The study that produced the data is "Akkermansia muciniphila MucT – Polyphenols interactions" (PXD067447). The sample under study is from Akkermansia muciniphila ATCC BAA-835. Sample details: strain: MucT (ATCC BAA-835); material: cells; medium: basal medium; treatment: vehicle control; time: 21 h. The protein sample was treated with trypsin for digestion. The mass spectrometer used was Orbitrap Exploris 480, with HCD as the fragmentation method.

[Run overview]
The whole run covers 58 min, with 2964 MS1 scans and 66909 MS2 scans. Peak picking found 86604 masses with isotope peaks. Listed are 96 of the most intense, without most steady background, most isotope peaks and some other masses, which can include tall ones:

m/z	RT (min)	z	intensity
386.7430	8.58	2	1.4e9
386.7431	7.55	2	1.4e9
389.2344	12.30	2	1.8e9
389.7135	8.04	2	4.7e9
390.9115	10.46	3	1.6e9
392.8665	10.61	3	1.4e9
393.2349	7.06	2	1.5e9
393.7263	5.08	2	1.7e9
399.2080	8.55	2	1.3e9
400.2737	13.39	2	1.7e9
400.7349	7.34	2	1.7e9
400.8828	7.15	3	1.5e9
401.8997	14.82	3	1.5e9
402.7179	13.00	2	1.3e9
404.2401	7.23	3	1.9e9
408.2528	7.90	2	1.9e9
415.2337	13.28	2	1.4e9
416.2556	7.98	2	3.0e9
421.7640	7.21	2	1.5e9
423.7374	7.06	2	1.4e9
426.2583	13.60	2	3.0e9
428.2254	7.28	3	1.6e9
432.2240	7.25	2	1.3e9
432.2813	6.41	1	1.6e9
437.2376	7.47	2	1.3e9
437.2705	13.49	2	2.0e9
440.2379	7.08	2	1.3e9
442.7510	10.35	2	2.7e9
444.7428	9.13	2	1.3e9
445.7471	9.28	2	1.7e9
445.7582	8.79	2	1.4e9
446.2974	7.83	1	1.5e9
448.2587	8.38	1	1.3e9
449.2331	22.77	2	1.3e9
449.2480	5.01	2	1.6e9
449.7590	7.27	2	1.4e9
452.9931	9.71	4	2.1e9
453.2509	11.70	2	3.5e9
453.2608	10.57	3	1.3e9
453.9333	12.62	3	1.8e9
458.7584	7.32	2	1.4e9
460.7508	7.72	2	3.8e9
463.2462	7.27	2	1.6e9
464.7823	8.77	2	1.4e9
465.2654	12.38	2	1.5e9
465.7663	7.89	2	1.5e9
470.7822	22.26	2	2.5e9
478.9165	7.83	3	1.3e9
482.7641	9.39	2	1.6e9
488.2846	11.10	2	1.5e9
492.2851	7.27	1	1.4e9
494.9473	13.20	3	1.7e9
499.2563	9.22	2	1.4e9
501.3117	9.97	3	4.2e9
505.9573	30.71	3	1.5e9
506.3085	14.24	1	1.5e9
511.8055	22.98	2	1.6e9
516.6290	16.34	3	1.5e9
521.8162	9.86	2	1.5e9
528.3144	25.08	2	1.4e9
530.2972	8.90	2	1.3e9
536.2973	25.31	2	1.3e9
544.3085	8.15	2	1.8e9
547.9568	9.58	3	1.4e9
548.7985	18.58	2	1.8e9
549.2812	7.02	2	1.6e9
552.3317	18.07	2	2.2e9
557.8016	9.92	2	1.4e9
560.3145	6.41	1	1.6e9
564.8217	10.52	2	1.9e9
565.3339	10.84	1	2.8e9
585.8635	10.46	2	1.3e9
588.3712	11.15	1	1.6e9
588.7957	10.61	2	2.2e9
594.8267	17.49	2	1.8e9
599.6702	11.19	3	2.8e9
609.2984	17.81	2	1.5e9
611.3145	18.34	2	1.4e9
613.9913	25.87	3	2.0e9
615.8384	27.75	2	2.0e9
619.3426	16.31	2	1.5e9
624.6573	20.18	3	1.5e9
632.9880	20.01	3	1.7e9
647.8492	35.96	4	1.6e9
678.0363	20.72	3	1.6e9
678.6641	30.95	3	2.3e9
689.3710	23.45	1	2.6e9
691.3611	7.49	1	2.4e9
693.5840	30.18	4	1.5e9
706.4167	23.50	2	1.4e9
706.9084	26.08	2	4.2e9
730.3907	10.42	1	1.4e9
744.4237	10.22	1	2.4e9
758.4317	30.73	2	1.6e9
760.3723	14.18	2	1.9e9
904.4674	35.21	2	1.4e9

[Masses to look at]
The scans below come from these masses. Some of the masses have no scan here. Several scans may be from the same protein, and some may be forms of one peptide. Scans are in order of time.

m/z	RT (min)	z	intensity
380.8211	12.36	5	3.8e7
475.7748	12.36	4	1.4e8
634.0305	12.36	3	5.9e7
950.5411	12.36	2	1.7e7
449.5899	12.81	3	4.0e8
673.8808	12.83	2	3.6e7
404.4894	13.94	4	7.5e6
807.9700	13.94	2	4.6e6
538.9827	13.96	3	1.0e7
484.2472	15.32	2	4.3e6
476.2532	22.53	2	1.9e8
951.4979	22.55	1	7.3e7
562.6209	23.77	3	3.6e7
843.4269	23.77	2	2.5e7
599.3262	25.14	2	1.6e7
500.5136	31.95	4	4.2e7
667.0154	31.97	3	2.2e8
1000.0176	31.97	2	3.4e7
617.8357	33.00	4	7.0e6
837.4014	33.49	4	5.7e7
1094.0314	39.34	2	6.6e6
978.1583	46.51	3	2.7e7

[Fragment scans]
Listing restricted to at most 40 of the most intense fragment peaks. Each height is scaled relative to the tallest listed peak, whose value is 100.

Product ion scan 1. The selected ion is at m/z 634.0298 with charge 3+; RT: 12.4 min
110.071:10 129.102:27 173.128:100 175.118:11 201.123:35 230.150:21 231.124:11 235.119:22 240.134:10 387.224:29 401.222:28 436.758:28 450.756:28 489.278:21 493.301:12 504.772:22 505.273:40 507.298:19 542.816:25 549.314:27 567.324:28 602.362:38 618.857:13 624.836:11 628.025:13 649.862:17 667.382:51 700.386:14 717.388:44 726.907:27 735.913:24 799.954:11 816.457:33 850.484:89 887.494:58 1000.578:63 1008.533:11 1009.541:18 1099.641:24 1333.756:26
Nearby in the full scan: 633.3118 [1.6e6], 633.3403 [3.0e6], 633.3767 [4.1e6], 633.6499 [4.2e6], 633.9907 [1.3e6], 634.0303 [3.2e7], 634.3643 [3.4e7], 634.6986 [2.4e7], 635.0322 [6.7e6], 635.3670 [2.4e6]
Peptide matches:
1. TVTKHPHVLAVDLGKER	confident, 99%
From: beta-galactosidase (Amuc_0824, B2UQC2)
Fragment annotation: [(175.118, "y1"), (489.278, "y4"), (602.362, "y5"), (717.388, "y6"), (816.457, "y7"), (887.494, "y8"), (1000.578, "y9"), (1099.641, "y10"), (618.857, "y11(2+)"), (1333.756, "y12"), (667.382, "y12(2+)"), (735.913, "y13(2+)"), (799.954, "y14(2+)"), (850.484, "y15(2+)"), (201.123, "b2"), (567.324, "b5"), (401.222, "b7(2+)"), (450.756, "b8(2+)"), (507.298, "b9(2+)"), (542.816, "b10(2+)"), (649.862, "b12(2+)"), (726.907, "y13-H2O(2+)"), (549.314, "b5-H2O"), (173.128, "a2"), (628.025, "p-H2O(3+)"), (230.150, "int. TK"), (235.119, "int. HP"), (110.071, "immonium H")]

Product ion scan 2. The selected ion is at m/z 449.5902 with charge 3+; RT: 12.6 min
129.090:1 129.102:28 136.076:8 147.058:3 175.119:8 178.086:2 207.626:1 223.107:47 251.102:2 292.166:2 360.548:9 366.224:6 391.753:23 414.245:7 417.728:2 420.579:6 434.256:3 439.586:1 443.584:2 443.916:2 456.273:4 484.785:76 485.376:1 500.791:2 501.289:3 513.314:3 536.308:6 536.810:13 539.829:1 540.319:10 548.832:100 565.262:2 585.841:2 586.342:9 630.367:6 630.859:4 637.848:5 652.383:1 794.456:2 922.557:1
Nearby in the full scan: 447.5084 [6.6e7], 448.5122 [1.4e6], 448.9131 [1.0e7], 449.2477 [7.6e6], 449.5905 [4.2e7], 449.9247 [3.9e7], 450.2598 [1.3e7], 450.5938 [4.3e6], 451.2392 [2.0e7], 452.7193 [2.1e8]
Peptide matches:
1. SYKGEIRVPAAR	confident, 99%
From: beta-galactosidase (Amuc_0824, B2UQC2)
Fragment annotation: [(175.119, "y1"), (414.245, "y4"), (207.626, "y4(2+)"), (513.314, "y5"), (391.753, "y7(2+)"), (456.273, "y8(2+)"), (484.785, "y9(2+)"), (548.832, "y10(2+)"), (366.224, "y10(3+)"), (630.367, "y11(2+)"), (420.579, "y11(3+)"), (251.102, "b2"), (565.262, "b5"), (417.728, "b7(2+)"), (652.383, "y6-NH3"), (539.829, "y10-H2O(2+)"), (540.319, "y10-NH3(2+)"), (223.107, "a2"), (443.584, "p-H2O(3+)"), (443.916, "p-NH3(3+)"), (292.166, "int. YK"), (136.076, "immonium Y")]

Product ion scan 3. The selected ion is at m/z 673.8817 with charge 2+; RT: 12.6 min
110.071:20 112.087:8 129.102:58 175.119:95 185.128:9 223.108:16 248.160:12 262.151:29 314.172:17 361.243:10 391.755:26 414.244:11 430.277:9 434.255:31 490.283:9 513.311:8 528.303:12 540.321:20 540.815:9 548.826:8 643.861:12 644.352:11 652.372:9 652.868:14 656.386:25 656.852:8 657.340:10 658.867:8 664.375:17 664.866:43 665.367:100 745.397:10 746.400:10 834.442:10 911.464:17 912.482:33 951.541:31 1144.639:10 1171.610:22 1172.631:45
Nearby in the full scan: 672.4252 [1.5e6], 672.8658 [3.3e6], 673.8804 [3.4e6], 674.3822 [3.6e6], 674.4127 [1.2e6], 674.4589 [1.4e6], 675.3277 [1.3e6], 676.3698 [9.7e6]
The same neutral mass as scan 2, in a different charge state and at about the same time. The peaks in common include scan 2's y1, y4, y5, y7(2+) and y10(2+).
Peptide matches:
1. SYKGEIRVPAAR	fairly confident, 90%
From: beta-galactosidase (Amuc_0824, B2UQC2)
Fragment annotation: [(175.119, "y1"), (414.244, "y4"), (513.311, "y5"), (391.755, "y7(2+)"), (548.826, "y10(2+)"), (834.442, "b7"), (1172.631, "b11"), (951.541, "y9-NH3"), (540.321, "y10-NH3(2+)"), (223.108, "a2"), (1144.639, "a11"), (664.866, "p-H2O(2+)"), (665.367, "p-NH3(2+)"), (112.087, "immonium R-NH3")]

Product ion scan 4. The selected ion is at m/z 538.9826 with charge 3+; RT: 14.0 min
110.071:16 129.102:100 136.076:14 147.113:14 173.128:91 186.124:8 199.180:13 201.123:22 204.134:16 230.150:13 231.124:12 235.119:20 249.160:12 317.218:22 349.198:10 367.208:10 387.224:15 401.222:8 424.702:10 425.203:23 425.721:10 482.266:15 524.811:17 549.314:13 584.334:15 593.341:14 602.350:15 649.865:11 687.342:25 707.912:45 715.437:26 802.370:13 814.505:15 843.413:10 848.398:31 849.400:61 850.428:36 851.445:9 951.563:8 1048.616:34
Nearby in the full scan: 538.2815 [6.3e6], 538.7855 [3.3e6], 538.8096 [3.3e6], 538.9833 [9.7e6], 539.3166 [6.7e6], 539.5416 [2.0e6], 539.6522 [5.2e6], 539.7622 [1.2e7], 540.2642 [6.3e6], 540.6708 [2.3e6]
Against scan 1, this peptide measures about 285.14 Da lighter. The peaks in common include that scan's b2, b7(2+) and b12(2+). Shifted by that mass: that scan's y4 to 204.134 (y2 here), y5 to 317.218 (y3 here), y8 to 602.350 (y6 here), y9 to 715.437 (y7 here), y10 to 814.505 (y8 here).
Peptide matches:
1. TVTKHPHVLAVDLGK	confident, 99%
From: beta-galactosidase (Amuc_0824, B2UQC2)
Fragment annotation: [(147.113, "y1"), (204.134, "y2"), (317.218, "y3"), (602.350, "y6"), (715.437, "y7"), (814.505, "y8"), (951.563, "y9"), (1048.616, "y10"), (524.811, "y10(2+)"), (593.341, "y11(2+)"), (707.912, "y13(2+)"), (201.123, "b2"), (401.222, "b7(2+)"), (649.865, "b12(2+)"), (129.102, "y1-H2O"), (186.124, "y2-H2O"), (584.334, "y6-H2O"), (549.314, "b5-H2O"), (173.128, "a2"), (230.150, "int. TK"), (235.119, "int. HP"), (349.198, "int. TKH-H2O"), (367.208, "int. TKH"), (110.071, "immonium H")]

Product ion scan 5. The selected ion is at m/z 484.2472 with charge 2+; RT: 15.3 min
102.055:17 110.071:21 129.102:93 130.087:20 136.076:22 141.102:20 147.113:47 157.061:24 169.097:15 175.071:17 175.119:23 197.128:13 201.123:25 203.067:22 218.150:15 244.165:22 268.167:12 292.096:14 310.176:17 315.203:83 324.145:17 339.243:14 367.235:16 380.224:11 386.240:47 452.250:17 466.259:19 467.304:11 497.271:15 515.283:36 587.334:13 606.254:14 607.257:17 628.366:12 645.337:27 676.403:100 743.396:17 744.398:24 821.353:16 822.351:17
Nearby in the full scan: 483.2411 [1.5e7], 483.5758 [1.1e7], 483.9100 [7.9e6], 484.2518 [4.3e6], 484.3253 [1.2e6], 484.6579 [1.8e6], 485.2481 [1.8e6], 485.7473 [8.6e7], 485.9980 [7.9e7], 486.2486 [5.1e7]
Peptide matches:
1. SGM(ox)PLGVYK	fairly confident, 90%
From: beta-galactosidase (Amuc_0824, B2UQC2)
Fragment annotation: [(147.113, "y1"), (310.176, "y2"), (676.403, "y6"), (292.096, "b3"), (129.102, "y1-H2O"), (130.087, "y1-NH3"), (452.250, "p-CH4SO(2+)"), (268.167, "int. PLG"), (367.235, "int. PLGV"), (136.076, "immonium Y")]
Likely also present: SDCKTAVDLEAPAK (3+, m/z 483.24): b2 203.067, y2 218.150, y3 315.203, y4 386.240, y5 515.283, b6 606.254, y6 628.366, y7 743.396

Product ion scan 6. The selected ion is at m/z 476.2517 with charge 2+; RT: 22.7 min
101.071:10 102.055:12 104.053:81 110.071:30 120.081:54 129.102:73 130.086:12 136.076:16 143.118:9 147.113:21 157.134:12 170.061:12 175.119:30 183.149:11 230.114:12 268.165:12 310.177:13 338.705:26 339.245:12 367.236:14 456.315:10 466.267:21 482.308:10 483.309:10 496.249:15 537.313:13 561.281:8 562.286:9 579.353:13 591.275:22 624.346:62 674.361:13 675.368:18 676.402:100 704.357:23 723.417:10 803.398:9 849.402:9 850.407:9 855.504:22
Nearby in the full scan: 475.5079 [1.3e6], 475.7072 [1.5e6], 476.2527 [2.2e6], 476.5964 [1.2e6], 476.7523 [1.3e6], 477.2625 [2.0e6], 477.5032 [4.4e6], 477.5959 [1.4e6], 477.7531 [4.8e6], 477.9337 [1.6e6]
Against scan 5, the neutral mass is about 15.99 Da lighter. Recurring here: scan 5's y1, y2 and y6.
Peptide matches:
1. SGMPLGVYK	confident, 99%
From: beta-galactosidase (Amuc_0824, B2UQC2)
Fragment annotation: [(147.113, "y1"), (310.177, "y2"), (466.267, "y4"), (579.353, "y5"), (676.402, "y6"), (338.705, "y6(2+)"), (129.102, "y1-H2O"), (130.086, "y1-NH3"), (268.165, "int. PLG"), (367.236, "int. PLGV"), (104.053, "immonium M"), (136.076, "immonium Y")]

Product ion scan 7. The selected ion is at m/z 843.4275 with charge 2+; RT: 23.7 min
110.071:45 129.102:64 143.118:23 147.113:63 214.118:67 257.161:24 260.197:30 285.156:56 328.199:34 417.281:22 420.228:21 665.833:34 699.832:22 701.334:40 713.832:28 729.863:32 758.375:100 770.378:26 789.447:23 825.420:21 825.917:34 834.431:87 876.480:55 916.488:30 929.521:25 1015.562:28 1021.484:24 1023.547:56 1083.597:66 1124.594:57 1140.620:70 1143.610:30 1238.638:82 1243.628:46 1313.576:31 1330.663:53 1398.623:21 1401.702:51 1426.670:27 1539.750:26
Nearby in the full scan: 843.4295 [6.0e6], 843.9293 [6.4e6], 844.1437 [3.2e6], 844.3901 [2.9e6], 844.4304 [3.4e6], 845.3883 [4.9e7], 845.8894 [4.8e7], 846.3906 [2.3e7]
Peptide matches:
1. GLGGASCGPGPMGRDIIK	confident, 99%
From: beta-galactosidase (Amuc_0824, B2UQC2)
Fragment annotation: [(147.113, "y1"), (260.197, "y2"), (929.521, "y8"), (1083.597, "y10"), (1140.620, "y11"), (1243.628, "y12"), (1330.663, "y13"), (665.833, "y13(2+)"), (1401.702, "y14"), (729.863, "y15(2+)"), (758.375, "y16(2+)"), (285.156, "b4"), (1313.576, "b15"), (1426.670, "b16"), (713.832, "b16(2+)"), (1539.750, "b17"), (770.378, "b17(2+)"), (129.102, "y1-H2O"), (143.118, "a2"), (257.161, "a4")]

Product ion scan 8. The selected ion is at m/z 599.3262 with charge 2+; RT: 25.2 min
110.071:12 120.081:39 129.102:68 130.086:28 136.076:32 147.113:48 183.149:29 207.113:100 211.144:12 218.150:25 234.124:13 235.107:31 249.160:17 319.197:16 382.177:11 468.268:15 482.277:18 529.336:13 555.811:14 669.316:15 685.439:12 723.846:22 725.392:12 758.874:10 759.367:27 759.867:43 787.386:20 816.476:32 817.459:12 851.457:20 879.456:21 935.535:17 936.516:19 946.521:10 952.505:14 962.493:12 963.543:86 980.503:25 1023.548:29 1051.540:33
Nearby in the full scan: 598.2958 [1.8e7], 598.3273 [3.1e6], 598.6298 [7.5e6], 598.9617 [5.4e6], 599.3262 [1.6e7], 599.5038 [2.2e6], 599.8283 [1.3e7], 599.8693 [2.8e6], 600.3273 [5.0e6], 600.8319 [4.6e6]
Peptide matches:
1. SFFMRPITAK	confident, 99%
From: beta-galactosidase (Amuc_0824, B2UQC2)
Fragment annotation: [(147.113, "y1"), (218.150, "y2"), (319.197, "y3"), (529.336, "y5"), (685.439, "y6"), (816.476, "y7"), (963.543, "y8"), (482.277, "y8(2+)"), (555.811, "y9(2+)"), (235.107, "b2"), (382.177, "b3"), (669.316, "b5"), (879.456, "b7"), (980.503, "b8"), (1051.540, "b9"), (129.102, "y1-H2O"), (130.086, "y1-NH3"), (946.521, "y8-NH3"), (962.493, "b8-H2O"), (207.113, "a2"), (851.457, "a7"), (952.505, "a8"), (1023.548, "a9"), (183.149, "int. PI-CO"), (211.144, "int. PI"), (120.081, "immonium F")]

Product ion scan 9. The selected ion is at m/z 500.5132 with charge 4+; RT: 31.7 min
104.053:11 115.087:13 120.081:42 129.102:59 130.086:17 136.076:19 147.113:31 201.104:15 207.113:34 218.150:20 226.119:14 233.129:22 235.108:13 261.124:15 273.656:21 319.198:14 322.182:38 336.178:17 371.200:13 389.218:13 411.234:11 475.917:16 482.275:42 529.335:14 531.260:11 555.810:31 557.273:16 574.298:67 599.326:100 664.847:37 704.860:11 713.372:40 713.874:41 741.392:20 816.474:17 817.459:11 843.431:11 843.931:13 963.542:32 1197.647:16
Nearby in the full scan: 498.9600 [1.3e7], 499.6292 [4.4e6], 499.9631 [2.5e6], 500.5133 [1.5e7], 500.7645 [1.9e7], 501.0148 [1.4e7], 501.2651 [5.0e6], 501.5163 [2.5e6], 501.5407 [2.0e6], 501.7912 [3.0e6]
Compared with scan 8, this peptide measures about 801.39 Da heavier. Recurring here: that scan's y1, y2, y3, y5, y7, y8, y8(2+) and y9(2+).
Peptide matches:
1. ANKPYPMSFFMRPITAK	confident, 99%
From: beta-galactosidase (Amuc_0824, B2UQC2)
Fragment annotation: [(147.113, "y1"), (218.150, "y2"), (319.198, "y3"), (529.335, "y5"), (816.474, "y7"), (963.542, "y8"), (482.275, "y8(2+)"), (555.810, "y9(2+)"), (1197.647, "y10"), (599.326, "y10(2+)"), (664.847, "y11(2+)"), (713.372, "y12(2+)"), (475.917, "y12(3+)"), (843.431, "y14(2+)"), (411.234, "b4"), (574.298, "b5"), (336.178, "b6(2+)"), (129.102, "y1-H2O"), (130.086, "y1-NH3"), (704.860, "y12-NH3(2+)"), (557.273, "b5-NH3"), (207.113, "int. SF-CO"), (233.129, "int. PY-CO"), (235.108, "int. SF"), (261.124, "int. PY"), (389.218, "int. KPY"), (104.053, "immonium M"), (120.081, "immonium F"), (136.076, "immonium Y"), (713.874, "y12(2+)+i"), (843.931, "y14(2+)+i")]

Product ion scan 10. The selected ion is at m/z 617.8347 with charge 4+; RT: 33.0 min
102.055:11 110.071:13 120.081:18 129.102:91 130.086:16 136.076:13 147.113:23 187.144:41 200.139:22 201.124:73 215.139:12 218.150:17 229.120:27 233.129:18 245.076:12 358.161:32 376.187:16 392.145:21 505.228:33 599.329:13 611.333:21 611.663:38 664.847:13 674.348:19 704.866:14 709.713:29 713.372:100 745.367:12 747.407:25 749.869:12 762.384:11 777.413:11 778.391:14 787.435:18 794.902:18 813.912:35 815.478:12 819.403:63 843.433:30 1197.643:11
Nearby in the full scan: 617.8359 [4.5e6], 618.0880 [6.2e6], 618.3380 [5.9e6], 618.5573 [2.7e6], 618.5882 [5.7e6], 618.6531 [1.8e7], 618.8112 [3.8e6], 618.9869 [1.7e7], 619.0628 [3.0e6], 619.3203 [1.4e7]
Against scan 9, this peptide measures about 469.29 Da heavier. Recurring here: scan 9's y1, y2, y10, y10(2+), y11(2+), y12(2+) and y14(2+).
Peptide matches:
1. DIIKANKPYPMSFFMRPITAK	fairly confident, 90%
From: beta-galactosidase (Amuc_0824, B2UQC2)
Fragment annotation: [(147.113, "y1"), (218.150, "y2"), (1197.643, "y10"), (599.329, "y10(2+)"), (664.847, "y11(2+)"), (713.372, "y12(2+)"), (794.902, "y13(2+)"), (843.433, "y14(2+)"), (709.713, "y18(3+)"), (747.407, "y19(3+)"), (229.120, "b2"), (129.102, "y1-H2O"), (130.086, "y1-NH3"), (200.139, "y2-H2O"), (704.866, "y12-NH3(2+)"), (201.124, "a2"), (187.144, "int. IT-CO"), (215.139, "int. IT"), (120.081, "immonium F"), (136.076, "immonium Y")]

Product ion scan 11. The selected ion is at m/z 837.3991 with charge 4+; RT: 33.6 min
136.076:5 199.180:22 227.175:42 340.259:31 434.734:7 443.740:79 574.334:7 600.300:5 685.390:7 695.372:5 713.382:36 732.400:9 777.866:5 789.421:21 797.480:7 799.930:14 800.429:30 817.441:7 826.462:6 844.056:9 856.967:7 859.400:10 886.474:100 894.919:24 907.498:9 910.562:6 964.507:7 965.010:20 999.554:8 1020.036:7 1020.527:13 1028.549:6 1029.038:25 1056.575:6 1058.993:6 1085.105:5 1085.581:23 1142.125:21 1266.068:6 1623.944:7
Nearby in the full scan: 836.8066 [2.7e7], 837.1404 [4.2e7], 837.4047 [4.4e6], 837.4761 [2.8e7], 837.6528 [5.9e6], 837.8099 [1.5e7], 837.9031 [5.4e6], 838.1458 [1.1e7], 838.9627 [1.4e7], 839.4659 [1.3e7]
Peptide matches:
1. LGYELQLPANMDNVAYYGRGPEENYADRK	tentative, 60%
From: beta-galactosidase (Amuc_0824, B2UQC2), if the peptide is right
Fragment annotation: [(777.866, "y13(2+)"), (859.400, "y14(2+)"), (894.919, "y15(2+)"), (1058.993, "y18(2+)"), (844.056, "y22(3+)"), (817.441, "b7"), (800.429, "b7-NH3"), (136.076, "immonium Y")]
Likely also present: ILLLQDTLPDKTTGLPGGTGSAIAR (3+, m/z 836.81): b2 227.175, b3 340.259, y6 574.334, y8 732.400, y9 789.421, b7 797.480, y10 886.474, b8 910.562, y11 999.554, y12 1056.575

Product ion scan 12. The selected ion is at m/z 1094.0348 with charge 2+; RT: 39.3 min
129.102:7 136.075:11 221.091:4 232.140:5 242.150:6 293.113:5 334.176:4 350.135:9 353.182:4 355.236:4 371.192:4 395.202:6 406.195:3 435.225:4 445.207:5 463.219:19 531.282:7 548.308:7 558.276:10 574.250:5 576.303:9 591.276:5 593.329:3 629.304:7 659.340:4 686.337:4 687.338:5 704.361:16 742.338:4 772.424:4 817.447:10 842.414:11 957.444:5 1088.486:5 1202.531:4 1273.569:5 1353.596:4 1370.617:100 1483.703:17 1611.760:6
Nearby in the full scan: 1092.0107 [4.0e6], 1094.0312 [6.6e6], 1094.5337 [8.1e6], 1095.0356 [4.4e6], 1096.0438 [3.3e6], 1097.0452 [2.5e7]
Peptide matches:
1. LGYELQLPANMDNVAYYGR	confident, 99%
From: beta-galactosidase (Amuc_0824, B2UQC2)
Fragment annotation: [(232.140, "y2"), (395.202, "y3"), (629.304, "y5"), (842.414, "y7"), (957.444, "y8"), (1088.486, "y9"), (1202.531, "y10"), (1273.569, "y11"), (1370.617, "y12"), (1483.703, "y13"), (1611.760, "y14"), (334.176, "b3"), (463.219, "b4"), (576.303, "b5"), (704.361, "b6"), (817.447, "b7"), (1353.596, "y12-NH3"), (445.207, "b4-H2O"), (687.338, "b6-NH3"), (435.225, "a4"), (548.308, "a5"), (221.091, "int. GY"), (242.150, "int. LQ"), (293.113, "int. YE"), (350.135, "int. GYE"), (353.182, "int. ELQ-H2O"), (355.236, "int. LQL"), (371.192, "int. ELQ"), (406.195, "int. YEL"), (136.075, "immonium Y")]

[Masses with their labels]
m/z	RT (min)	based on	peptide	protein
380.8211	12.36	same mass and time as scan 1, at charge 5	TVTKHPHVLAVDLGKER	beta-galactosidase (B2UQC2)
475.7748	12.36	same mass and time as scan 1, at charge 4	TVTKHPHVLAVDLGKER	beta-galactosidase (B2UQC2)
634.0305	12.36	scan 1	TVTKHPHVLAVDLGKER	beta-galactosidase (B2UQC2)
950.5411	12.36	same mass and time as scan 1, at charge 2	TVTKHPHVLAVDLGKER	beta-galactosidase (B2UQC2)
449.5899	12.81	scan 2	SYKGEIRVPAAR	beta-galactosidase (B2UQC2)
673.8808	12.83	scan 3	SYKGEIRVPAAR	beta-galactosidase (B2UQC2)
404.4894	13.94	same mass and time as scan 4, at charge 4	TVTKHPHVLAVDLGK	beta-galactosidase (B2UQC2)
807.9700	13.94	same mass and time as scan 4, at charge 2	TVTKHPHVLAVDLGK	beta-galactosidase (B2UQC2)
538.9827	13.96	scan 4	TVTKHPHVLAVDLGK	beta-galactosidase (B2UQC2)
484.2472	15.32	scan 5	SGM(ox)PLGVYK	beta-galactosidase (B2UQC2)
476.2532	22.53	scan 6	SGMPLGVYK	beta-galactosidase (B2UQC2)
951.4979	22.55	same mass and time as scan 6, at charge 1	SGMPLGVYK	beta-galactosidase (B2UQC2)
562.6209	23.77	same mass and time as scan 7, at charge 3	GLGGASCGPGPMGRDIIK	beta-galactosidase (B2UQC2)
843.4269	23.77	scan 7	GLGGASCGPGPMGRDIIK	beta-galactosidase (B2UQC2)
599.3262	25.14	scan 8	SFFMRPITAK	beta-galactosidase (B2UQC2)
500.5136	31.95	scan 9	ANKPYPMSFFMRPITAK	beta-galactosidase (B2UQC2)
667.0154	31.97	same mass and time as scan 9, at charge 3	ANKPYPMSFFMRPITAK	beta-galactosidase (B2UQC2)
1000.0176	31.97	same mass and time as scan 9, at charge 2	ANKPYPMSFFMRPITAK	beta-galactosidase (B2UQC2)
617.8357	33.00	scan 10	DIIKANKPYPMSFFMRPITAK	beta-galactosidase (B2UQC2)
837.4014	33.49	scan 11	LGYELQLPANMDNVAYYGRGPEENYADRK (uncertain)	beta-galactosidase (B2UQC2), if the peptide is right
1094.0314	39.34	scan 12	LGYELQLPANMDNVAYYGR	beta-galactosidase (B2UQC2)
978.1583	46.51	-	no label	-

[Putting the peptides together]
- Scans 1, 2, 3, 4, 5, 6, 7, 8, 9, 10 and 12: 9 peptides of beta-galactosidase (Amuc_0824, B2UQC2). These scans cover residues 950-968, 979-987, 1069-1115 and 1161-1177 of its 1264 residues. Scan 11 may belong here too.